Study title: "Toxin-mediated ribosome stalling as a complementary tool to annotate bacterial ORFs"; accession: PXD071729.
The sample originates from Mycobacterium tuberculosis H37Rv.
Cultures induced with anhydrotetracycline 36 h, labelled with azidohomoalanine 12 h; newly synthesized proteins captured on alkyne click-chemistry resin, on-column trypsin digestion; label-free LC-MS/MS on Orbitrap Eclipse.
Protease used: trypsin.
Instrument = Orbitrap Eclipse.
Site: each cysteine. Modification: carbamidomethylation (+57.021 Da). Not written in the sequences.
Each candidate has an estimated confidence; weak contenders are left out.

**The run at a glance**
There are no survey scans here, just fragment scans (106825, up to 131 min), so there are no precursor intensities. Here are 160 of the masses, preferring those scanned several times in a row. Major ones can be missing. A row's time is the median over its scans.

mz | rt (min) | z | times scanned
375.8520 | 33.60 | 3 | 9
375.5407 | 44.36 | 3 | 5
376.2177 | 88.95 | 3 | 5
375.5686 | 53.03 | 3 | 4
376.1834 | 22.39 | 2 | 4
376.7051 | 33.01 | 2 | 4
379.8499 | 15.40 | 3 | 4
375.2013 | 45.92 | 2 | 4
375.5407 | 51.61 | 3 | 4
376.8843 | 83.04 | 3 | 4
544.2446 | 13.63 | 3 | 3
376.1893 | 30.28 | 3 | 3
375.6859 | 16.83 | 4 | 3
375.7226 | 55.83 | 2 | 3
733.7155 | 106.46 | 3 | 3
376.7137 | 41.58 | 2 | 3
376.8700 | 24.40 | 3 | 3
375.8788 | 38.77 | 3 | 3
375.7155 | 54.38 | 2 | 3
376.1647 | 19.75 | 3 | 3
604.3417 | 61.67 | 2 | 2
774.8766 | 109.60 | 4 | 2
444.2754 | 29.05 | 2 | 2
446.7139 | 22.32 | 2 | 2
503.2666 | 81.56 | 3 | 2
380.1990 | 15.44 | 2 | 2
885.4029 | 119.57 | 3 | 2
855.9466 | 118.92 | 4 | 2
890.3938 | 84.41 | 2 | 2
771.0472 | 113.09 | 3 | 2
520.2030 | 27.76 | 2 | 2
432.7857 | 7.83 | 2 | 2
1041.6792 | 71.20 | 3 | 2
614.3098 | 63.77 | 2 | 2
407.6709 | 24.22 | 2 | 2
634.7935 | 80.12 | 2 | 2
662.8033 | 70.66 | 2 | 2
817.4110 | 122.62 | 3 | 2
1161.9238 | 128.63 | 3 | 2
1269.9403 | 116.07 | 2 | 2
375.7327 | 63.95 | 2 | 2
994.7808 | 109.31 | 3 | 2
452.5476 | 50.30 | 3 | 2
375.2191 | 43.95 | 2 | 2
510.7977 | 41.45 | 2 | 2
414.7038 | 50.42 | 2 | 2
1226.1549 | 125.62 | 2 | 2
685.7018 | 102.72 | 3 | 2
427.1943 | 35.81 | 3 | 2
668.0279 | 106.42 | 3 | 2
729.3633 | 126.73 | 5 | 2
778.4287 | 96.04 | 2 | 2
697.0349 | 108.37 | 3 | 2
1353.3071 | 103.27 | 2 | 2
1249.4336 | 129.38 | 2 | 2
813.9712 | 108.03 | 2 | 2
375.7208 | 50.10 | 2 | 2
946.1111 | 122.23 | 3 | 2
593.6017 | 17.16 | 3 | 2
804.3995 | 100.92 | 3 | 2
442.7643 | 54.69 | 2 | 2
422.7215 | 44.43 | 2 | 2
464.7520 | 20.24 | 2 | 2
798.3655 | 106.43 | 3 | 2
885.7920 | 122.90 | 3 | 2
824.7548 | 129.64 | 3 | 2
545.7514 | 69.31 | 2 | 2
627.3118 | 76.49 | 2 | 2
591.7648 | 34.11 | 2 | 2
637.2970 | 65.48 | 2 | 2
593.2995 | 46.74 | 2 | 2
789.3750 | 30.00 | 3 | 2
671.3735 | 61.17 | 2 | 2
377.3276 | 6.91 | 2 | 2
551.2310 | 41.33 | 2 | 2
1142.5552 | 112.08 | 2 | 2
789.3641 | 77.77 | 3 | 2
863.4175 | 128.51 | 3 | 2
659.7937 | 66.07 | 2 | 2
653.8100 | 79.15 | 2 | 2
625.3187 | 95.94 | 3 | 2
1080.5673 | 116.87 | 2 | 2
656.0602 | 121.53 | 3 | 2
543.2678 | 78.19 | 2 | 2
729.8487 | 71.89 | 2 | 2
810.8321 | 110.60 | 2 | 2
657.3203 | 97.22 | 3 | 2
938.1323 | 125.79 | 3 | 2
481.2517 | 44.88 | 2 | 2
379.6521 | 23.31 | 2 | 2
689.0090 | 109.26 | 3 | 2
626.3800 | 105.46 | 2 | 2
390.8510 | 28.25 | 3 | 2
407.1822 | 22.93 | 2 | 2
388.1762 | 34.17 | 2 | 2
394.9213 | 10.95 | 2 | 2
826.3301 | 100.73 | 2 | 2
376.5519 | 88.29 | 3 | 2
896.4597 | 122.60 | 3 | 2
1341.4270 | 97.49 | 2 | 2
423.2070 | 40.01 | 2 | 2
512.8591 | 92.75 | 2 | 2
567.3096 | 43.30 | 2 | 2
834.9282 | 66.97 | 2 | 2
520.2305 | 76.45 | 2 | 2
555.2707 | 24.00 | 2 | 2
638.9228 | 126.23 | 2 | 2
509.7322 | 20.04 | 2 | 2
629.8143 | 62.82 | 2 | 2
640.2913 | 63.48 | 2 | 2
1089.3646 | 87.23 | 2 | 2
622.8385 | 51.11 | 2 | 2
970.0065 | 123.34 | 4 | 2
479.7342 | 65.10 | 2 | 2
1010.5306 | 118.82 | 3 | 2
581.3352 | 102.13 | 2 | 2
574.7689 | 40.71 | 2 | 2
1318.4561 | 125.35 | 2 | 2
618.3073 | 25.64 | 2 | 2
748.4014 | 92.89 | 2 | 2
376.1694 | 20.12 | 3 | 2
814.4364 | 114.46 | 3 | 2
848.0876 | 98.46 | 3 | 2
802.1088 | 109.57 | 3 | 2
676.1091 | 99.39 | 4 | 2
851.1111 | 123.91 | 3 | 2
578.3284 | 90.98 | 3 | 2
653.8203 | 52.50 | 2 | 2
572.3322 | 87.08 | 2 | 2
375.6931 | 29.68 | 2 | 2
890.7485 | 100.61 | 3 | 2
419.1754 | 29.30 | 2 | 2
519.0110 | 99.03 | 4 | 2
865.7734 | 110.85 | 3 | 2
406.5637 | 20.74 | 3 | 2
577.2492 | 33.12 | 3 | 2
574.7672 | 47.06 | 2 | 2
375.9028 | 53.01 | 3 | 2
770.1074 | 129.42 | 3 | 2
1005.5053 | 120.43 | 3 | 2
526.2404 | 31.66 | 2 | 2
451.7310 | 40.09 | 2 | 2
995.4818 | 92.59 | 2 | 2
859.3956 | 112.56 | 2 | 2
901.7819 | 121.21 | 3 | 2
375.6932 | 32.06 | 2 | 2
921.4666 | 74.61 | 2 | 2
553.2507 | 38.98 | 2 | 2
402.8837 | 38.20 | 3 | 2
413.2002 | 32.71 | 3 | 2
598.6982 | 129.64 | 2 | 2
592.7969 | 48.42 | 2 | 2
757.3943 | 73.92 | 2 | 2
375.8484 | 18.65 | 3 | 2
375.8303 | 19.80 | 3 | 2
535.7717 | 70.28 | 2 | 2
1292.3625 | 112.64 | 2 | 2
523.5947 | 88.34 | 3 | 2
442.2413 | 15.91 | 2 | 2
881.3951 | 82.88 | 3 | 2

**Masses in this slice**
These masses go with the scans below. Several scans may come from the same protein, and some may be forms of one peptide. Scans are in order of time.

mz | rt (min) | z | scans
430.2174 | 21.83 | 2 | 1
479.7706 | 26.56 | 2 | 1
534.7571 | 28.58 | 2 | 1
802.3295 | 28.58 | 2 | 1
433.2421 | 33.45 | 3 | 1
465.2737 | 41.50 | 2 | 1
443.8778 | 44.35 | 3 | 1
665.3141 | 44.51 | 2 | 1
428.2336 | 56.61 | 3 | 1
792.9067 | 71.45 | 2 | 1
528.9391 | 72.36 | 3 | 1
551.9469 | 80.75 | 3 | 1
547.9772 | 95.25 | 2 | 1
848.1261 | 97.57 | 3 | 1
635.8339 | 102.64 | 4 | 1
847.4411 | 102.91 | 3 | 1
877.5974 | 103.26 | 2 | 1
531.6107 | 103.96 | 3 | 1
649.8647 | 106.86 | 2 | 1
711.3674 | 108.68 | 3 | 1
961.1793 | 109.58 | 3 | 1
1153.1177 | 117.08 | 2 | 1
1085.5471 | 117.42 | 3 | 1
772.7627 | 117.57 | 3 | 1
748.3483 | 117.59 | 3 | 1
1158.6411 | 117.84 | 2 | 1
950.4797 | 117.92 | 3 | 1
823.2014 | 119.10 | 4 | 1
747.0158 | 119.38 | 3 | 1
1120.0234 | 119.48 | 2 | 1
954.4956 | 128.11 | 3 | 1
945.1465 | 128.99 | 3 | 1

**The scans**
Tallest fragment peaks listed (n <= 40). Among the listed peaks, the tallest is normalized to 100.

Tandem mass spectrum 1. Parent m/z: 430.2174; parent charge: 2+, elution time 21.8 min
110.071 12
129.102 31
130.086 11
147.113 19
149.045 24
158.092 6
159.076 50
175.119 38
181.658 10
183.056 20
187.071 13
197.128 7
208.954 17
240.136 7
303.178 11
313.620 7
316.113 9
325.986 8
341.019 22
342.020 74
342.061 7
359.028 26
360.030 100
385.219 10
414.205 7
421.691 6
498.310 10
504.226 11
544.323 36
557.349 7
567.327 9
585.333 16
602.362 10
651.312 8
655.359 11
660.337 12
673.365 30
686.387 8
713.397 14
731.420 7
First choice: DAELQQR
How sure: highly likely
Source protein: Thymidylate kinase (tmk, P9WKE1)
Ion assignments:
| m/z | ion |
|---|---|
| 158.092 | y1-NH3 |
| 159.076 | a2 |
| 175.119 | y1 |
| 187.071 | b2 |
| 303.178 | y2 |
| 316.113 | b3 |
| 414.205 | y3-NH3 |
| 544.323 | y4 |
| 655.359 | y5-H2O |
| 673.365 | y5 |

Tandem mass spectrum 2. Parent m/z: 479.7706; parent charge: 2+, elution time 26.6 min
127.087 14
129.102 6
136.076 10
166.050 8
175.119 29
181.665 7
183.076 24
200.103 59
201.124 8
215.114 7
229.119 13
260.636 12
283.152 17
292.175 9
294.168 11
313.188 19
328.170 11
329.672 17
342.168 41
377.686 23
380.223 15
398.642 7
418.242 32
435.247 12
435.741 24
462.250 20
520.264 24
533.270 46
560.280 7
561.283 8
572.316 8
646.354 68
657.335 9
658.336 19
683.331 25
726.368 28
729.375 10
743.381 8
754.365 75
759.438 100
First choice: AQLIDKDR
How sure: almost certain
Source protein: 3-hydroxyisobutyryl-CoA hydrolase (echA9, O53419)
Ion assignments:
| m/z | ion |
|---|---|
| 175.119 | y1 |
| 183.076 | b2-NH3 |
| 200.103 | b2 |
| 201.124 | internal ID-CO |
| 229.119 | internal ID |
| 313.188 | b3 |
| 380.223 | y6++ |
| 418.242 | y3 |
| 435.247 | y7-H2O++ |
| 435.741 | y7-NH3++ |
| 533.270 | y4 |
| 646.354 | y5 |
| 759.438 | y6 |

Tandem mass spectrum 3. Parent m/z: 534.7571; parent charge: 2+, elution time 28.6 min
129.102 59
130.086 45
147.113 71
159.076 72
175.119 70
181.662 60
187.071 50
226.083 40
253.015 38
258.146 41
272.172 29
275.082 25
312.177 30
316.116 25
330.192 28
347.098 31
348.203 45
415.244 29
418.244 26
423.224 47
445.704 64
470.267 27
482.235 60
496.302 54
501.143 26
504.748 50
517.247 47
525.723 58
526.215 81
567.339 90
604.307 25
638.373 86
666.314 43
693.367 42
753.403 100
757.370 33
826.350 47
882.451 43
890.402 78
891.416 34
First choice: DAEDAAAIHR
How sure: almost certain
Source protein: Ribonuclease VapC15 (vapC15, P9WF97)
Ion assignments:
| m/z | ion |
|---|---|
| 159.076 | a2 |
| 175.119 | y1 |
| 187.071 | b2 |
| 312.177 | y2 |
| 316.116 | b3 |
| 496.302 | y4 |
| 567.339 | y5 |
| 638.373 | y6 |
| 753.403 | y7 |
| 882.451 | y8 |

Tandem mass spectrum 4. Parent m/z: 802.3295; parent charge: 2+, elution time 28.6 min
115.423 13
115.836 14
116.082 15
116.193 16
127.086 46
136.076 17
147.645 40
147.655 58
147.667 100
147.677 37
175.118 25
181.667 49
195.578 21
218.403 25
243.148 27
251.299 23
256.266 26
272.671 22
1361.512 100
First choice: no confident match

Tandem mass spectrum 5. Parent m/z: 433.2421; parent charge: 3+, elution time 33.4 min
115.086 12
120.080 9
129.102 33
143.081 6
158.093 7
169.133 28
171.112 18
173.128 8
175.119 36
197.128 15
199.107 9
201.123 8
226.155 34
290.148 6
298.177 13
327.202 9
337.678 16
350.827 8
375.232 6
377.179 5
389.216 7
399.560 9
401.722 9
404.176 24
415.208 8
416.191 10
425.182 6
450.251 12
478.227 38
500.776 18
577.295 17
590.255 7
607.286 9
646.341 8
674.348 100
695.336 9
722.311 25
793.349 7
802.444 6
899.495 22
First choice: TPVTPKPVTSDR
How sure: almost certain
Source protein: Probable conserved transmembrane protein (Rv3669, O69637)
Ion assignments:
| m/z | ion |
|---|---|
| 158.093 | y1-NH3 |
| 169.133 | internal PV-CO |
| 171.112 | a2 |
| 173.128 | internal VT-CO |
| 175.119 | y1 |
| 197.128 | internal PV |
| 199.107 | b2 |
| 201.123 | internal VT |
| 226.155 | internal PK |
| 290.148 | y2 |
| 298.177 | b3 |
| 327.202 | internal TPK |
| 337.678 | y6++ |
| 377.179 | y3 |
| 399.560 | y11+++ |
| 401.722 | y7++ |
| 450.251 | y8++ |
| 478.227 | y4 |
| 500.776 | y9++ |
| 577.295 | y5 |
| 674.348 | y6 |
| 802.444 | y7 |
| 899.495 | y8 |

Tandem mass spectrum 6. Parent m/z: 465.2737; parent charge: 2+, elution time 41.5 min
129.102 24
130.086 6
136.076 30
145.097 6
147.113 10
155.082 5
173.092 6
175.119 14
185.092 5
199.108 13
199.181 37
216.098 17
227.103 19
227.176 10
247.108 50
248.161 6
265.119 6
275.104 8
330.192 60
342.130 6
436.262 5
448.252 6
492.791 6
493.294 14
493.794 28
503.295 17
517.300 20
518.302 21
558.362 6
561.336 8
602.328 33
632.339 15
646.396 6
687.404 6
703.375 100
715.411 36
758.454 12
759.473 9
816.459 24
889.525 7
First choice: ILAETQVR
How sure: highly likely
Source protein: Probable NADPH dependent 2,4-dienoyl-CoA reductase FadH (2,4-dienoyl coenzyme A reductase) (4-enoyl-CoA reductase) (fadH, O50431)
Ion assignments:
| m/z | ion |
|---|---|
| 175.119 | y1 |
| 199.181 | a2 |
| 227.176 | b2 |
| 503.295 | y4 |
| 632.339 | y5 |
| 703.375 | y6 |
| 816.459 | y7 |

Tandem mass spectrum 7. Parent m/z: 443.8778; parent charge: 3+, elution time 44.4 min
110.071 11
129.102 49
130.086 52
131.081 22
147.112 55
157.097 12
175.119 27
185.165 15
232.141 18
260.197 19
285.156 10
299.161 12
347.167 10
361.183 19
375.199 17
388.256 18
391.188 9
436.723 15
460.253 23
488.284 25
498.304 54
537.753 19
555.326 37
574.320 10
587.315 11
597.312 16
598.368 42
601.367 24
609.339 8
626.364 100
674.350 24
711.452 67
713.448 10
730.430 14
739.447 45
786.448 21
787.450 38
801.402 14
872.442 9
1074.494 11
First choice: SAPSDAGFHVGER
How sure: almost certain
Source protein: Possible quinone oxidoreductase (NADPH:quinone oxidoreductase) (Zeta-crystallin) (Rv0149, P96826)
Ion assignments:
| m/z | ion |
|---|---|
| 110.071 | immonium H |
| 131.081 | a2 |
| 175.119 | y1 |
| 299.161 | y5++ |
| 361.183 | y3 |
| 391.188 | y11+++ |
| 436.723 | y8++ |
| 460.253 | y4 |
| 537.753 | y10++ |
| 597.312 | y5 |
| 801.402 | y7 |
| 872.442 | y8 |
| 1074.494 | y10 |
Probable co-eluting peptide: RLIDGALK (2+), giving y1 147.112, y2 260.197, y4 388.256, b4 498.304, b5 555.326, b6 626.364, b7 739.447

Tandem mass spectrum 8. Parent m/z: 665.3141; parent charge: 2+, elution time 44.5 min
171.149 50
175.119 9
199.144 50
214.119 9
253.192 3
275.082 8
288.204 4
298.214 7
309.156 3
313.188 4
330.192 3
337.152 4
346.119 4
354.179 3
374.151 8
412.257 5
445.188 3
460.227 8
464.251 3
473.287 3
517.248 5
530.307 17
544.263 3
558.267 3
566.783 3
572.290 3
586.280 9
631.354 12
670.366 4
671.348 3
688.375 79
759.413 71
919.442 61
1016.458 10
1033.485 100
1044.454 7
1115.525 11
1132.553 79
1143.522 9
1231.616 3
First choice: SAPSDAGFHVGER
How sure: about even
Source protein: Possible quinone oxidoreductase (NADPH:quinone oxidoreductase) (Zeta-crystallin) (Rv0149, P96826), if the peptide is right
Ion assignments:
| m/z | ion |
|---|---|
| 175.119 | y1 |
| 586.280 | y11++ |
Probable co-eluting peptide: VVVNCAGTGNAIR (2+), giving b2 199.144, y2 288.204, b3 298.214, b4 412.257, y5 530.307, b5 572.290, y6 631.354, y7 688.375, y8 759.413, y9 919.442, y10 1033.485, y11 1132.553, y12 1231.616

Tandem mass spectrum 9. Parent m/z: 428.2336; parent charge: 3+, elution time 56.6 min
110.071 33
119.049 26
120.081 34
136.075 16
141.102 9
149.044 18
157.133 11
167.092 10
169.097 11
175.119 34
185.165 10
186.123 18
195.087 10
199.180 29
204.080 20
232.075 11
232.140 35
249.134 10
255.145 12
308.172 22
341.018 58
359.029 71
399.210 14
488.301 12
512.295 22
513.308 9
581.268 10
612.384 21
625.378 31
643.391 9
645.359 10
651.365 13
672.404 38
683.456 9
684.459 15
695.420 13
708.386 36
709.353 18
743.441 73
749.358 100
First choice: LLLGHPAYADGR
How sure: highly likely
Source protein: N-acetyl-gamma-glutamyl-phosphate reductase (argC, P9WPZ9)
Ion assignments:
| m/z | ion |
|---|---|
| 110.071 | immonium H |
| 136.075 | immonium Y |
| 175.119 | y1 |
| 199.180 | a2 |
| 232.140 | y2 |
| 308.172 | internal LGH |
| 581.268 | y5 |
| 749.358 | y7 |

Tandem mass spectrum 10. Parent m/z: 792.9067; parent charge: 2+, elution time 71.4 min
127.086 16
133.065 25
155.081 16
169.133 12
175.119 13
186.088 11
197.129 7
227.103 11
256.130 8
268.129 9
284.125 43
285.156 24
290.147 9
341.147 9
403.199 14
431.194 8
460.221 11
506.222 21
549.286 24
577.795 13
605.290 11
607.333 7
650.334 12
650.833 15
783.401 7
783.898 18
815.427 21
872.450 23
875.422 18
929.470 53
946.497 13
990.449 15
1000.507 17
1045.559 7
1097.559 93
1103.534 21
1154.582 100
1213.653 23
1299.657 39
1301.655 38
First choice: QGVPVLDGTDAEGVAR isolated at M+1
How sure: highly likely
Source protein: Transketolase (tkt, P9WG25)
Ion assignments:
| m/z | ion |
|---|---|
| 175.119 | y1 |
| 186.088 | b2 |
| 268.129 | b3-NH3 |
| 285.156 | b3 |
| 650.334 | y13++ |
| 650.833 | y13++ isotope |
| 783.401 | precursor-H2O++ |
| 783.898 | precursor-NH3++ |
| 875.422 | y9 |
| 990.449 | y10 |
| 1103.534 | y11 |
| 1299.657 | y13 |

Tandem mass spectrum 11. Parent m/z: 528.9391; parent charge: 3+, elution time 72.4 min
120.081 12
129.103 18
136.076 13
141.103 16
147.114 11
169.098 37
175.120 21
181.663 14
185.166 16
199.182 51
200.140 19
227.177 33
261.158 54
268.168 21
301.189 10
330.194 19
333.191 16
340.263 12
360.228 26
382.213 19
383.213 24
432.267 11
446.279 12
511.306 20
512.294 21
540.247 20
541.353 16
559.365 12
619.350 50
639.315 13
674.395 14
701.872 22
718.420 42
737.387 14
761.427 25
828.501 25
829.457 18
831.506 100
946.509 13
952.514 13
First choice: QGGEPAVNASDLIASR
How sure: almost certain
Source protein: 3-hydroxyisobutyryl-CoA hydrolase (echA9, O53419)
Ion assignments:
| m/z | ion |
|---|---|
| 175.120 | y1 |
| 333.191 | y3 |
| 446.279 | y4 |
| 540.247 | b6 |
| 541.353 | y5-H2O |
| 559.365 | y5 |
| 639.315 | b7 |
| 674.395 | y6 |
| 761.427 | y7 |
| 946.509 | y9 |
Probable co-eluting peptide: LILVSAGGVTK (2+), giving y1 147.114, b2 227.177, b3 340.263, y7 619.350, y8 718.420, y9 831.506

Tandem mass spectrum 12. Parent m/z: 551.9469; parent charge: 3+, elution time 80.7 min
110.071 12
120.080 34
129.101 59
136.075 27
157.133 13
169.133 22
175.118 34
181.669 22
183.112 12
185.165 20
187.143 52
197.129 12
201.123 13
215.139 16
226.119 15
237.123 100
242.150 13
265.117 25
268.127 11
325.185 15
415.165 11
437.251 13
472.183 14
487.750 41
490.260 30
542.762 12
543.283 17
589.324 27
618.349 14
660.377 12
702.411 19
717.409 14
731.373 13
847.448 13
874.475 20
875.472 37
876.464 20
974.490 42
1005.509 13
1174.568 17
First choice: none found

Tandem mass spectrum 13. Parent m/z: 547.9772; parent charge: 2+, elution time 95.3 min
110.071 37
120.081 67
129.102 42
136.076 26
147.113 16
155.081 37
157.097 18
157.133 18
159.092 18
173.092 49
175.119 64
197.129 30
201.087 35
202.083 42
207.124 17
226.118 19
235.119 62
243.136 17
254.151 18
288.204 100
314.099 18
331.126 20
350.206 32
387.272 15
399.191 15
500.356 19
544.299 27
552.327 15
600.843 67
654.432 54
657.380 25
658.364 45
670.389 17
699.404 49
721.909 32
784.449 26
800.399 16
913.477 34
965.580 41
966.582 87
First choice: not identified

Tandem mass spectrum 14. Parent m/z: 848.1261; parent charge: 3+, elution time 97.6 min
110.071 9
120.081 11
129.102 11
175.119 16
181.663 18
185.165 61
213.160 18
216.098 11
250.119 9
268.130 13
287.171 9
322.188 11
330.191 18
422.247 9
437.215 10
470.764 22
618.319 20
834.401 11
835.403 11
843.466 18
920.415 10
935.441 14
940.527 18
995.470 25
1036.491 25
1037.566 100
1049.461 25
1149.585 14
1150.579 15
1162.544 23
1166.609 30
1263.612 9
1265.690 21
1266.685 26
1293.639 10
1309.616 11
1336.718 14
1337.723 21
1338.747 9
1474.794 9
First choice: IVTGGVESALAAHAVEPPPSTLAAQR
How sure: highly likely
Source protein: 3-hydroxyisobutyryl-CoA hydrolase (echA9, O53419)
Ion assignments:
| m/z | ion |
|---|---|
| 110.071 | immonium H |
| 175.119 | y1 |
| 185.165 | a2 |
| 213.160 | b2 |
| 216.098 | internal TGG |
| 330.191 | y6++ |
| 437.215 | internal HAVE |
| 470.764 | y9++ |
| 843.466 | y8 |
| 940.527 | y9 |
| 1037.566 | y10 |
| 1149.585 | y11-NH3 |
| 1150.579 | y11-NH3 isotope |
| 1166.609 | y11 |
| 1265.690 | y12 |
| 1266.685 | y12 isotope |
| 1336.718 | y13 |
| 1337.723 | y13 isotope |

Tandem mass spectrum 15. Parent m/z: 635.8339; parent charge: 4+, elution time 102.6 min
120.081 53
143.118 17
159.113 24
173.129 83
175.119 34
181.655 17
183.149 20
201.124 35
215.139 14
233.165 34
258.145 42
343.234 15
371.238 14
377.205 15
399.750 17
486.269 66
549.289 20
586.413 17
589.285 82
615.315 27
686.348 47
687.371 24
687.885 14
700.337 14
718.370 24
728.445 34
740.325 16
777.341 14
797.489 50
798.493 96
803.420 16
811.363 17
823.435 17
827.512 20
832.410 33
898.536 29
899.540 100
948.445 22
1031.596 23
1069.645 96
First choice: TGESHEVLTNVEGGVGFVTLNRPK
How sure: about even
Source protein: 3-hydroxyisobutyryl-CoA hydrolase (echA9, O53419), if the peptide is right
Ion assignments:
| m/z | ion |
|---|---|
| 120.081 | immonium F |
| 687.371 | y13++ |
| 728.445 | y6 |
| 740.325 | b7 |
| 827.512 | y7 |
| 948.445 | b19-H2O++ |
| 1031.596 | y9 |

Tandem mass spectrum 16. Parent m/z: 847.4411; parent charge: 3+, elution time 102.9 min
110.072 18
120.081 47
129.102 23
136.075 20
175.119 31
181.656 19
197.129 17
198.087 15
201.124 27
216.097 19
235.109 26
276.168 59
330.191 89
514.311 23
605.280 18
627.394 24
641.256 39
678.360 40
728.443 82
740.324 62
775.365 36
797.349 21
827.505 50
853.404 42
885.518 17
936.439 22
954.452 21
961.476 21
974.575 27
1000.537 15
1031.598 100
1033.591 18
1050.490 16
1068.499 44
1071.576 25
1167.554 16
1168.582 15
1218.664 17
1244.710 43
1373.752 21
First choice: TGESHEVLTNVEGGVGFVTLNRPK
How sure: almost certain
Source protein: 3-hydroxyisobutyryl-CoA hydrolase (echA9, O53419)
Ion assignments:
| m/z | ion |
|---|---|
| 110.072 | immonium H |
| 120.081 | immonium F |
| 129.102 | y1-H2O |
| 198.087 | internal TN-H2O |
| 201.124 | internal VT |
| 216.097 | internal TN |
| 514.311 | y4 |
| 627.394 | y5 |
| 641.256 | b6 |
| 728.443 | y6 |
| 740.324 | b7 |
| 775.365 | b16-NH3++ |
| 827.505 | y7 |
| 853.404 | b8 |
| 936.439 | b9-H2O |
| 954.452 | b9 |
| 974.575 | y8 |
| 1031.598 | y9 |
| 1050.490 | b10-H2O |
| 1068.499 | b10 |
| 1167.554 | b11 |
| 1244.710 | y12 |
| 1373.752 | y13 |

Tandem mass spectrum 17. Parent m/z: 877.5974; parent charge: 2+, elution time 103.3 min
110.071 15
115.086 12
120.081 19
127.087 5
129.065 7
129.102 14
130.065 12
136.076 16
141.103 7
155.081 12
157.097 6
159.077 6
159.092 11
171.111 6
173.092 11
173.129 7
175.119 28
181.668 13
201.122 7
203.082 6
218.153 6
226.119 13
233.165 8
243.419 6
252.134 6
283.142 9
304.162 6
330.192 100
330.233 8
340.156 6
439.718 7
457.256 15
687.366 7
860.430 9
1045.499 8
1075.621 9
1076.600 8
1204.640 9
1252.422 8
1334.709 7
First choice: no confident match

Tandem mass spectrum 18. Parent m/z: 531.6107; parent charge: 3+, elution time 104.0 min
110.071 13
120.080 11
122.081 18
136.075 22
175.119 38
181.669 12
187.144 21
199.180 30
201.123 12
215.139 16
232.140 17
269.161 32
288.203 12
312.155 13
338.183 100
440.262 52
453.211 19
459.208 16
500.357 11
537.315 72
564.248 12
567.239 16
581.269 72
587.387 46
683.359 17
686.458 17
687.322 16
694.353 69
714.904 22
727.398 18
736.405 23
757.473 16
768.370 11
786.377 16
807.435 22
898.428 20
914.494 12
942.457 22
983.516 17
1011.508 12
First choice: LDTLEDVLIQDYR
How sure: almost certain
Source protein: 3-hydroxyisobutyryl-CoA hydrolase (echA9, O53419)
Ion assignments:
| m/z | ion |
|---|---|
| 136.075 | immonium Y |
| 175.119 | y1 |
| 187.144 | internal TL-CO |
| 201.123 | a2 |
| 215.139 | internal TL |
| 312.155 | b3-H2O |
| 338.183 | y2 |
| 453.211 | y3 |
| 459.208 | internal DTLE |
| 564.248 | y4-NH3 |
| 581.269 | y4 |
| 687.322 | b6 |
| 694.353 | y5 |
| 768.370 | b7-H2O |
| 786.377 | b7 |
| 807.435 | y6 |

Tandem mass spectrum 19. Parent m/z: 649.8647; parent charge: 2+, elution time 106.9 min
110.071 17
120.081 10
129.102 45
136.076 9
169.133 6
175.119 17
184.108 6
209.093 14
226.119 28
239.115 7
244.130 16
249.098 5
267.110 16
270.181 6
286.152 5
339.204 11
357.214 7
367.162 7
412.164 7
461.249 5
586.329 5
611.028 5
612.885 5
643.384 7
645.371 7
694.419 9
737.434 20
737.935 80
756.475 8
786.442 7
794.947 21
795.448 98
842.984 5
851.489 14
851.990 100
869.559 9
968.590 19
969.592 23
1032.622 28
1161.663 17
First choice: HEYLLNALIGR
How sure: almost certain
Source protein: 3-hydroxyisobutyryl-CoA hydrolase (echA9, O53419)
Ion assignments:
| m/z | ion |
|---|---|
| 110.071 | immonium H |
| 136.076 | immonium Y |
| 175.119 | y1 |
| 239.115 | a2 |
| 249.098 | b2-H2O |
| 267.110 | b2 |
| 412.164 | b3-H2O |
| 643.384 | y6 |
| 756.475 | y7 |
| 869.559 | y8 |
| 1032.622 | y9 |
| 1161.663 | y10 |
Probable co-eluting peptide: DKLDSYVRPLLAISAQR (3+), giving b2 244.130, b3 357.214, y4 461.249, y6 645.371, y9 968.590

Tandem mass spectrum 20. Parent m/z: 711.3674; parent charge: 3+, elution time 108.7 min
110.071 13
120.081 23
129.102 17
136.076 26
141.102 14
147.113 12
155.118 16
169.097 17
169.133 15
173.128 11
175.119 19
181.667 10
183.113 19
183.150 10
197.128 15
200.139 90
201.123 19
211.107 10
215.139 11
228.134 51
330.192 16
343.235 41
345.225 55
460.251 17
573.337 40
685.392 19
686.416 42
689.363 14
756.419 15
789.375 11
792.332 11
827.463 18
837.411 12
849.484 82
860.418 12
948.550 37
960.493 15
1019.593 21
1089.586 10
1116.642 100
First choice: YPLSEAQAALQSLDDGGVLGK
How sure: about even
Source protein: Possible quinone oxidoreductase (NADPH:quinone oxidoreductase) (Zeta-crystallin) (Rv0149, P96826), if the peptide is right
Ion assignments:
| m/z | ion |
|---|---|
| 129.102 | y1-H2O |
| 136.076 | immonium Y |
| 147.113 | y1 |
| 789.375 | b7 |
| 860.418 | b8 |
| 960.493 | y10 |

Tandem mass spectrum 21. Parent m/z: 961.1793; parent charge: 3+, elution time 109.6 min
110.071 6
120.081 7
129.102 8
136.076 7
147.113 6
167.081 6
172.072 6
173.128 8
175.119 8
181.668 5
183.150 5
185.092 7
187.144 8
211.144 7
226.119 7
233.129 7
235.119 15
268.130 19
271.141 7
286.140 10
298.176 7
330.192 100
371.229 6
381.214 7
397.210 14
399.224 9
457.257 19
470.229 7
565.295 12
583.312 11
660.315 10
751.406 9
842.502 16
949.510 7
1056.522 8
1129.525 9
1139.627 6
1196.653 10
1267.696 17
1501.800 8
First choice: NGVPSTLTTIPLADPHAGPAEPSIGDLIK
How sure: highly likely
Source protein: Probable conserved transmembrane protein (Rv3669, O69637)
Ion assignments:
| m/z | ion |
|---|---|
| 110.071 | immonium H |
| 129.102 | y1-H2O |
| 147.113 | y1 |
| 172.072 | b2 |
| 187.144 | y3++ |
| 226.119 | internal AGP |
| 268.130 | internal PST-H2O |
| 271.141 | b3 |
| 286.140 | internal PST |
| 298.176 | internal PSI |
| 397.210 | internal PLAD |
| 399.224 | internal PSTL |
| 470.229 | internal PSIGD |
| 583.312 | internal PSIGDL |
| 751.406 | y15++ |
| 842.502 | y8 |
| 949.510 | y19++ |
| 1139.627 | y11 |
| 1196.653 | y12 |
| 1267.696 | y13 |
| 1501.800 | y15 |

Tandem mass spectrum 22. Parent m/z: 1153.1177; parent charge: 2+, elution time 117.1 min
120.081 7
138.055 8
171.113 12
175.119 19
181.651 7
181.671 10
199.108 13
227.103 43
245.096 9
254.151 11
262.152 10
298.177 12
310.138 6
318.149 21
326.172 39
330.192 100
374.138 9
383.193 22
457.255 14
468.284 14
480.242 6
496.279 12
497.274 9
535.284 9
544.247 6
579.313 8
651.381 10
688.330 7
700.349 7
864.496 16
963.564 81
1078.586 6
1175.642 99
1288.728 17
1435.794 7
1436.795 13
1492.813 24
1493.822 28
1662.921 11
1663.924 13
First choice: VAM[+15.9949]PEVGIGFIPDVGGVYLLSR
How sure: almost certain
Source protein: 3-hydroxyisobutyryl-CoA hydrolase (echA9, O53419)
Ion assignments:
| m/z | ion |
|---|---|
| 120.081 | immonium F |
| 171.113 | b2 |
| 175.119 | y1 |
| 199.108 | internal PE-CO |
| 227.103 | internal PE |
| 245.096 | internal M[+15.9949]P |
| 254.151 | b3-CH4SO |
| 262.152 | y2 |
| 318.149 | b3 |
| 326.172 | internal PEV |
| 374.138 | internal M[+15.9949]PE |
| 383.193 | internal PEVG |
| 496.279 | internal PEVGI |
| 544.247 | b5 |
| 579.313 | y11-H2O++ |
| 651.381 | y5 |
| 864.496 | y8 |
| 963.564 | y9 |
| 1078.586 | y10 |
| 1175.642 | y11 |
| 1288.728 | y12 |
| 1435.794 | y13 |
| 1492.813 | y14 |
| 1493.822 | y14 isotope |
| 1662.921 | y16 |
| 1663.924 | y16 isotope |

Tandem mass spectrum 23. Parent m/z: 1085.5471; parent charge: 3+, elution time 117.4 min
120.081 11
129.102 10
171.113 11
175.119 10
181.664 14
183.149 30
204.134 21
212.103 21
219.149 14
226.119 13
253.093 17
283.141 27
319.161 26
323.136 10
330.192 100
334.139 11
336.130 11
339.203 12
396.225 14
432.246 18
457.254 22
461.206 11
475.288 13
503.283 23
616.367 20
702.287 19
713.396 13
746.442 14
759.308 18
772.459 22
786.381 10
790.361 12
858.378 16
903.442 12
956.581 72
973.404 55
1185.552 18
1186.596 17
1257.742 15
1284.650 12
First choice: DHTYGQGVDIVVDPIGGPTFDDALGVLAIDGK
How sure: highly likely
Source protein: Possible quinone oxidoreductase (NADPH:quinone oxidoreductase) (Zeta-crystallin) (Rv0149, P96826)
Ion assignments:
| m/z | ion |
|---|---|
| 120.081 | immonium F |
| 129.102 | y1-H2O |
| 171.113 | internal IG |
| 204.134 | y2 |
| 212.103 | internal GGP |
| 253.093 | b2 |
| 319.161 | y3 |
| 336.130 | b3-H2O |
| 432.246 | y4 |
| 461.206 | internal PTFD |
| 503.283 | y5 |
| 616.367 | y6 |
| 702.287 | b6 |
| 759.308 | b7 |
| 772.459 | y8 |
| 858.378 | b8 |
| 956.581 | y10 |
| 973.404 | b9 |
| 1185.552 | b11 |
Probable co-eluting peptide: VFGEIEDIVEPNAILGSNTSTLPITGLATGVK (3+), giving y5 475.288, y8 746.442, b7 790.361, b8 903.442, y13 1257.742

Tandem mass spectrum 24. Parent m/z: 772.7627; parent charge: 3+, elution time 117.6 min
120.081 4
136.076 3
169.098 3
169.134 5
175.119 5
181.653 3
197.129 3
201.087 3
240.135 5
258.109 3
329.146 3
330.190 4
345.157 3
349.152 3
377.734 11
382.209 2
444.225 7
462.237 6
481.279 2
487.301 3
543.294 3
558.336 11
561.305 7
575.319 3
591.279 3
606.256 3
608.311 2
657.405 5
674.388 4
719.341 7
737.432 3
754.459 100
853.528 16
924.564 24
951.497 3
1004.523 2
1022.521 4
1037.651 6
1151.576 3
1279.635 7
First choice: VSAFGVLGGYAEQIAVPVANVVR
How sure: almost certain
Source protein: Possible quinone oxidoreductase (NADPH:quinone oxidoreductase) (Zeta-crystallin) (Rv0149, P96826)
Ion assignments:
| m/z | ion |
|---|---|
| 120.081 | immonium F |
| 136.076 | immonium Y |
| 169.098 | b2-H2O |
| 169.134 | internal VP-CO |
| 175.119 | y1 |
| 197.129 | internal VP |
| 201.087 | internal AE |
| 240.135 | b3-H2O |
| 258.109 | internal EQ |
| 329.146 | internal AEQ |
| 349.152 | internal GGYA |
| 377.734 | y7++ |
| 382.209 | internal PVAN |
| 444.225 | b5-H2O |
| 462.237 | b5 |
| 481.279 | internal PVANV |
| 487.301 | y4 |
| 543.294 | b6-H2O |
| 558.336 | y5 |
| 561.305 | b6 |
| 657.405 | y6 |
| 674.388 | b7 |
| 737.432 | y7-NH3 |
| 754.459 | y7 |
| 853.528 | y8 |
| 924.564 | y9 |
| 951.497 | b10 |
| 1004.523 | b11-H2O |
| 1037.651 | y10 |
| 1151.576 | b12 |
| 1279.635 | b13 |

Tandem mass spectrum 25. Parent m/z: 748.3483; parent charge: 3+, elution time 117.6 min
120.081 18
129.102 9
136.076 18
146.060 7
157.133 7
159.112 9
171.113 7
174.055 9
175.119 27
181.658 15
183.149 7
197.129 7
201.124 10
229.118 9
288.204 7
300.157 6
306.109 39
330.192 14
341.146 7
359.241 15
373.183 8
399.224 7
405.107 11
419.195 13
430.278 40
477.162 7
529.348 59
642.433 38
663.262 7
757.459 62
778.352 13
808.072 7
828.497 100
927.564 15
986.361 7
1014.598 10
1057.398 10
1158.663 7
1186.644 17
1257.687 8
First choice: DW[+3.9949]IDECYAGDSVADIVAALR
How sure: highly likely
Source protein: 3-hydroxyisobutyryl-CoA hydrolase (echA9, O53419)
Ion assignments:
| m/z | ion |
|---|---|
| 136.076 | immonium Y |
| 171.113 | internal VA |
| 175.119 | y1 |
| 201.124 | internal ID-CO |
| 229.118 | internal ID |
| 288.204 | y2 |
| 300.157 | internal ADI |
| 306.109 | b2 |
| 359.241 | y3 |
| 399.224 | internal VADI |
| 405.107 | internal DEC |
| 419.195 | b3 |
| 430.278 | y4 |
| 529.348 | y5 |
| 642.433 | y6 |
| 663.262 | b5 |
| 757.459 | y7 |
| 828.497 | y8 |
| 927.564 | y9 |
| 986.361 | b7 |
| 1014.598 | y10 |
| 1057.398 | b8 |
| 1186.644 | y12 |
| 1257.687 | y13 |

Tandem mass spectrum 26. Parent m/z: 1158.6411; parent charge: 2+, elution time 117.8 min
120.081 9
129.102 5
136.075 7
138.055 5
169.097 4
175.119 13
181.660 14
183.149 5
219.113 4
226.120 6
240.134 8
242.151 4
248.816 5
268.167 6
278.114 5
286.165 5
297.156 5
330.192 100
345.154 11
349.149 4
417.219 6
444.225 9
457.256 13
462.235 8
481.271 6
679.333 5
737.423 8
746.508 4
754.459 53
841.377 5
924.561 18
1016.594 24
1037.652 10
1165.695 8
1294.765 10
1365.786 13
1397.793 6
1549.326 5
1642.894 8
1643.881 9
The same neutral mass as scan 24, in a different charge state and at about the same time. Shared peaks include that scan's b5, y1, y7, y9 and y10.
First choice: VSAFGVLGGYAEQIAVPVANVVR
How sure: highly likely
Source protein: Possible quinone oxidoreductase (NADPH:quinone oxidoreductase) (Zeta-crystallin) (Rv0149, P96826)
Ion assignments:
| m/z | ion |
|---|---|
| 120.081 | immonium F |
| 136.075 | immonium Y |
| 169.097 | b2-H2O |
| 175.119 | y1 |
| 219.113 | internal AF |
| 240.134 | b3-H2O |
| 242.151 | internal QI |
| 268.167 | internal AVP |
| 278.114 | internal GGY |
| 349.149 | internal GGYA |
| 444.225 | b5-H2O |
| 462.235 | b5 |
| 737.423 | y7-NH3 |
| 754.459 | y7 |
| 924.561 | y9 |
| 1037.652 | y10 |
| 1165.695 | y11 |
| 1294.765 | y12 |
| 1365.786 | y13 |
| 1642.894 | y16 |

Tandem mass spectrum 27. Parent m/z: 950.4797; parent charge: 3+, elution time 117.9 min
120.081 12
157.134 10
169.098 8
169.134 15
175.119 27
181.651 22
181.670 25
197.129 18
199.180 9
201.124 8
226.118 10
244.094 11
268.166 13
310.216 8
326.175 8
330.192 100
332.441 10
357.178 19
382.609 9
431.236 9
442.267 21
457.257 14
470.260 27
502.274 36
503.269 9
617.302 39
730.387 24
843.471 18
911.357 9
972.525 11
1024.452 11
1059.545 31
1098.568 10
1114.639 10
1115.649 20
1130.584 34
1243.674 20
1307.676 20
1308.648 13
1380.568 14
First choice: LADGLPAYGSCAGM[+15.9949]ILLASEILDAGAAGR
How sure: highly likely
Source protein: Pyridoxal 5'-phosphate synthase subunit PdxT (pdxT, P9WII7)
Ion assignments:
| m/z | ion |
|---|---|
| 157.134 | a2 |
| 169.098 | internal PA |
| 175.119 | y1 |
| 244.094 | internal ADG |
| 268.166 | internal GLP |
| 357.178 | b4 |
| 431.236 | y5 |
| 442.267 | a5 |
| 470.260 | b5 |
| 502.274 | y6 |
| 617.302 | y7 |
| 730.387 | y8 |
| 843.471 | y9 |
| 1059.545 | y11 |
| 1130.584 | y12 |
| 1243.674 | y13 |

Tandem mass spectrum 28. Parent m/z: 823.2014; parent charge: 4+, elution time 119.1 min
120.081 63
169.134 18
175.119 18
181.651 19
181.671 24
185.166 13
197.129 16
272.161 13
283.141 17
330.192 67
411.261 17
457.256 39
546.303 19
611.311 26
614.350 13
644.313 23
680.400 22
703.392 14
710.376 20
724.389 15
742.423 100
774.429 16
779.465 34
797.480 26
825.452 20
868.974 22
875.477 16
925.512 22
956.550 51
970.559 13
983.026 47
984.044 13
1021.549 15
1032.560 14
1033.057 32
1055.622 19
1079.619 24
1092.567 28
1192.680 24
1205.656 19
First choice: VPTIVTSVPGGAFVDISSAVAEHVTIPVVASNR
How sure: highly likely
Source protein: Probable NADPH dependent 2,4-dienoyl-CoA reductase FadH (2,4-dienoyl coenzyme A reductase) (4-enoyl-CoA reductase) (fadH, O50431)
Ion assignments:
| m/z | ion |
|---|---|
| 120.081 | immonium F |
| 169.134 | a2 |
| 175.119 | y1 |
| 197.129 | b2 |
| 283.141 | internal PGGA |
| 411.261 | b4 |
| 546.303 | y5 |
| 680.400 | b7-H2O |
| 742.423 | y7 |
| 779.465 | b8-H2O |
| 797.480 | b8 |
| 825.452 | y16++ |
| 868.974 | y17++ |
| 925.512 | y18++ |
| 956.550 | y9 |
| 983.026 | y19++ |
| 1032.560 | y20++ |
| 1033.057 | y20++ isotope |
| 1055.622 | y10 |
| 1079.619 | b12 |
| 1192.680 | y11 |

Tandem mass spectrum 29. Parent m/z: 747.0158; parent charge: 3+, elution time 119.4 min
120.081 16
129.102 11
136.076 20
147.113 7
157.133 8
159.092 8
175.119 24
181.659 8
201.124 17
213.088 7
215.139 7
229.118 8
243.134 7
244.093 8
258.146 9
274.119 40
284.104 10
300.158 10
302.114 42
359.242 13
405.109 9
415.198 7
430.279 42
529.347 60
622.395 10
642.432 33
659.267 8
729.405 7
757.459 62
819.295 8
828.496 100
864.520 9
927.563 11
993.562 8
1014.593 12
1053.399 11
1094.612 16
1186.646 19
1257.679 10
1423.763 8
Compared with scan 25, this peptide measures about 4.00 Da lighter. Recurring here: scan 25's y5, y6, y7, y8, y9, y10, y12 and y13. Shifted by that mass: that scan's b2 to 302.114, b3 to 415.198, b5 to 659.267, b8 to 1053.399.
First choice: DWIDECYAGDSVADIVAALR
How sure: almost certain
Source protein: 3-hydroxyisobutyryl-CoA hydrolase (echA9, O53419)
Ion assignments:
| m/z | ion |
|---|---|
| 136.076 | immonium Y |
| 159.092 | immonium W |
| 175.119 | y1 |
| 201.124 | internal ID-CO |
| 229.118 | internal ID |
| 244.093 | internal AGD |
| 258.146 | internal SVA |
| 274.119 | a2 |
| 284.104 | b2-H2O |
| 300.158 | internal ADI |
| 302.114 | b2 |
| 359.242 | y3 |
| 405.109 | internal DEC |
| 415.198 | b3 |
| 430.279 | y4 |
| 529.347 | y5 |
| 642.432 | y6 |
| 659.267 | b5 |
| 757.459 | y7 |
| 819.295 | b6 |
| 828.496 | y8 |
| 927.563 | y9 |
| 1014.593 | y10 |
| 1053.399 | b8 |
| 1186.646 | y12 |
| 1257.679 | y13 |

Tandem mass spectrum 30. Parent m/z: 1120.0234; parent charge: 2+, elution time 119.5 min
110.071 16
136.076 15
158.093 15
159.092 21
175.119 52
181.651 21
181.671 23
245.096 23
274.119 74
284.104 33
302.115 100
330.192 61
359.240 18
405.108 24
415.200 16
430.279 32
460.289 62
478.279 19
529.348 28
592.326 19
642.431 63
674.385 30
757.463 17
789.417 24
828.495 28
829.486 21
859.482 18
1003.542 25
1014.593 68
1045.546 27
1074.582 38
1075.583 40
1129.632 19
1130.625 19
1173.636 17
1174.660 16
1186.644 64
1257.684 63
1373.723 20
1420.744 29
The same neutral mass as scan 29, at another charge and at about the same time. Shared peaks include scan 29's y4, y5, y6, y7, y8, y10, y12 and y13.
First choice: DWIDECYAGDSVADIVAALR
How sure: almost certain
Source protein: 3-hydroxyisobutyryl-CoA hydrolase (echA9, O53419)
Ion assignments:
| m/z | ion |
|---|---|
| 136.076 | immonium Y |
| 158.093 | y1-NH3 |
| 159.092 | immonium W |
| 175.119 | y1 |
| 274.119 | a2 |
| 284.104 | b2-H2O |
| 302.115 | b2 |
| 359.240 | y3 |
| 405.108 | internal DEC |
| 415.200 | b3 |
| 430.279 | y4 |
| 529.348 | y5 |
| 642.431 | y6 |
| 757.463 | y7 |
| 828.495 | y8 |
| 1014.593 | y10 |
| 1129.632 | y11 |
| 1186.644 | y12 |
| 1257.684 | y13 |
| 1420.744 | y14 |
Probable co-eluting peptide: VLHQNPAVADPM[+15.9949]GAAFDYAAEVATIDVDALTR (3+), giving y4 460.289, b4 478.279, b5 592.326, y6 674.385, y7 789.417, b8 859.482, y9 1003.542, b10 1045.546, y10 1074.582, y13 1373.723

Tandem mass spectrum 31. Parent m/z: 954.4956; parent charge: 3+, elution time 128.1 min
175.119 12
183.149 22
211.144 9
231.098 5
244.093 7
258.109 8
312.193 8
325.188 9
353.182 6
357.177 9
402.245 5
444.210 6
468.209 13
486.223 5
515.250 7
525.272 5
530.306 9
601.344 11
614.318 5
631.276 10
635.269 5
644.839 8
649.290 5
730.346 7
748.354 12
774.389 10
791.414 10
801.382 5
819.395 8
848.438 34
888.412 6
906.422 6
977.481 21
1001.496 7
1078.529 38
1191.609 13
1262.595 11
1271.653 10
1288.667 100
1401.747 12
First choice: EGAIDYVASLGADVVLPLTEGW[+3.9949]AQQVR
How sure: highly likely
Source protein: Possible quinone oxidoreductase (NADPH:quinone oxidoreductase) (Zeta-crystallin) (Rv0149, P96826)
Ion assignments:
| m/z | ion |
|---|---|
| 175.119 | y1 |
| 183.149 | internal LP-CO |
| 211.144 | internal LP |
| 231.098 | internal TE |
| 244.093 | internal GAD |
| 258.109 | b3 |
| 312.193 | internal PLT |
| 353.182 | b4-H2O |
| 357.177 | internal GAID |
| 402.245 | y3 |
| 468.209 | b5-H2O |
| 486.223 | b5 |
| 530.306 | y4 |
| 601.344 | y5 |
| 631.276 | b6-H2O |
| 644.839 | y11++ |
| 649.290 | b6 |
| 730.346 | b7-H2O |
| 748.354 | b7 |
| 774.389 | y6-NH3 |
| 791.414 | y6 |
| 801.382 | b8-H2O |
| 819.395 | b8 |
| 848.438 | y7 |
| 888.412 | b9-H2O |
| 906.422 | b9 |
| 977.481 | y8 |
| 1001.496 | b10-H2O |
| 1078.529 | y9 |
| 1191.609 | y10 |
| 1262.595 | b13 |
| 1271.653 | y11-NH3 |
| 1288.667 | y11 |
| 1401.747 | y12 |

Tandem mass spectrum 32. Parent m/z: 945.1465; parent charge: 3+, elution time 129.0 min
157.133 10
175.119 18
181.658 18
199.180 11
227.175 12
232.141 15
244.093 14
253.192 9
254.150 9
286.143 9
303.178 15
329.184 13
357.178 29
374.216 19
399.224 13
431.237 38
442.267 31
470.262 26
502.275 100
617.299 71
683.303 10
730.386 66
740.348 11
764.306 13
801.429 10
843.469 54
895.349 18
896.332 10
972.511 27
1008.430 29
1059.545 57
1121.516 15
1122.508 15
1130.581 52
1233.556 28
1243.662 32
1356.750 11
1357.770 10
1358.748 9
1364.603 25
Against scan 27, the neutral mass is about 16.00 Da lighter. Recurring here: that scan's y5, y6, y7, y8, y9, y11, y12 and y13.
First choice: LADGLPAYGSCAGMILLASEILDAGAAGR
How sure: almost certain
Source protein: Pyridoxal 5'-phosphate synthase subunit PdxT (pdxT, P9WII7)
Ion assignments:
| m/z | ion |
|---|---|
| 157.133 | a2 |
| 175.119 | y1 |
| 199.180 | internal IL-CO |
| 227.175 | internal IL |
| 232.141 | y2 |
| 244.093 | internal ADG |
| 303.178 | y3 |
| 329.184 | a4 |
| 357.178 | b4 |
| 374.216 | y4 |
| 431.237 | y5 |
| 442.267 | a5 |
| 470.262 | b5 |
| 502.275 | y6 |
| 617.299 | y7 |
| 730.386 | y8 |
| 843.469 | y9 |
| 972.511 | y10 |
| 1059.545 | y11 |
| 1130.581 | y12 |
| 1233.556 | b13 |
| 1243.662 | y13 |
| 1356.750 | y14 |
| 1364.603 | b14 |

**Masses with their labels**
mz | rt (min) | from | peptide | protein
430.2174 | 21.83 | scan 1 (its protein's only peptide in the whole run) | DAELQQR | tmk (rests on one peptide)
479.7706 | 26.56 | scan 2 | AQLIDKDR | echA9
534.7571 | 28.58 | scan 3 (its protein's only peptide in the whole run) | DAEDAAAIHR | vapC15 (rests on one peptide)
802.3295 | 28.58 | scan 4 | unassigned | -
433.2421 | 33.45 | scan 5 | TPVTPKPVTSDR | Probable conserved transmembrane protein (O69637)
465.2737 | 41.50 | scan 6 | ILAETQVR | fadH
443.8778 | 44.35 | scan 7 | SAPSDAGFHVGER | Possible quinone oxidoreductase (NADPH:quinone oxidoreductase) (Zeta-crystallin) (P96826)
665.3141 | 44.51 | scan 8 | SAPSDAGFHVGER (uncertain) | Possible quinone oxidoreductase (NADPH:quinone oxidoreductase) (Zeta-crystallin) (P96826), if the peptide is right
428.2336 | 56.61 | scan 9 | LLLGHPAYADGR | argC
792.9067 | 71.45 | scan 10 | QGVPVLDGTDAEGVAR isolated at M+1 | tkt
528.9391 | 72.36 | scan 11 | QGGEPAVNASDLIASR | echA9
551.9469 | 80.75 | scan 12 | unassigned | -
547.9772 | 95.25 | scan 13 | unassigned | -
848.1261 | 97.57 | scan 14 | IVTGGVESALAAHAVEPPPSTLAAQR | echA9
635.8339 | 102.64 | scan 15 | TGESHEVLTNVEGGVGFVTLNRPK (uncertain) | echA9, if the peptide is right
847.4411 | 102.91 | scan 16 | TGESHEVLTNVEGGVGFVTLNRPK | echA9
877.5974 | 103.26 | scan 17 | unassigned | -
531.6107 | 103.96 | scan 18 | LDTLEDVLIQDYR | echA9
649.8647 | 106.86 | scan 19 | HEYLLNALIGR | echA9
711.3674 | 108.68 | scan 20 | YPLSEAQAALQSLDDGGVLGK (uncertain) | Possible quinone oxidoreductase (NADPH:quinone oxidoreductase) (Zeta-crystallin) (P96826), if the peptide is right
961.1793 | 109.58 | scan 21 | NGVPSTLTTIPLADPHAGPAEPSIGDLIK | Probable conserved transmembrane protein (O69637)
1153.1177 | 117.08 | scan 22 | VAM[+15.9949]PEVGIGFIPDVGGVYLLSR | echA9
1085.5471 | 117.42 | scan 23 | DHTYGQGVDIVVDPIGGPTFDDALGVLAIDGK | Possible quinone oxidoreductase (NADPH:quinone oxidoreductase) (Zeta-crystallin) (P96826)
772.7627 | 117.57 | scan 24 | VSAFGVLGGYAEQIAVPVANVVR | Possible quinone oxidoreductase (NADPH:quinone oxidoreductase) (Zeta-crystallin) (P96826)
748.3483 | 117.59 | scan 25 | DW[+3.9949]IDECYAGDSVADIVAALR | echA9
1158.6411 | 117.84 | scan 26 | VSAFGVLGGYAEQIAVPVANVVR | Possible quinone oxidoreductase (NADPH:quinone oxidoreductase) (Zeta-crystallin) (P96826)
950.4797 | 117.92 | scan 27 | LADGLPAYGSCAGM[+15.9949]ILLASEILDAGAAGR | pdxT
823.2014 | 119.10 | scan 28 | VPTIVTSVPGGAFVDISSAVAEHVTIPVVASNR | fadH
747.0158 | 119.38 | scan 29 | DWIDECYAGDSVADIVAALR | echA9
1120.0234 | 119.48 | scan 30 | DWIDECYAGDSVADIVAALR | echA9
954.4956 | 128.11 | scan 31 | EGAIDYVASLGADVVLPLTEGW[+3.9949]AQQVR | Possible quinone oxidoreductase (NADPH:quinone oxidoreductase) (Zeta-crystallin) (P96826)
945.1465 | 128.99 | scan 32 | LADGLPAYGSCAGMILLASEILDAGAAGR | pdxT

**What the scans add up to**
- Scans 2, 11, 14, 16, 18, 19, 22, 25, 29 and 30: 8 peptides of 3-hydroxyisobutyryl-CoA hydrolase (echA9, O53419). These scans cover residues 2-25, 90-100, 135-156, 199-244, 246-261, 279-291 and 308-315 of its 345 residues. Scan 15 may belong here too.
- Scans 5 and 21: 2 peptides of Probable conserved transmembrane protein (Rv3669, O69637). These scans cover residues 8-36 and 152-163 of its 172 residues.
- Scans 6 and 28: 2 peptides of Probable NADPH dependent 2,4-dienoyl-CoA reductase FadH (2,4-dienoyl coenzyme A reductase) (4-enoyl-CoA reductase) (fadH, O50431). These scans cover residues 259-291 and 301-308 of its 674 residues.
- Scans 7, 23, 24, 26 and 31: 4 peptides of Possible quinone oxidoreductase (NADPH:quinone oxidoreductase) (Zeta-crystallin) (Rv0149, P96826). These scans cover residues 71-106 and 174-232 of its 322 residues. Scans 8 and 20 may belong here too.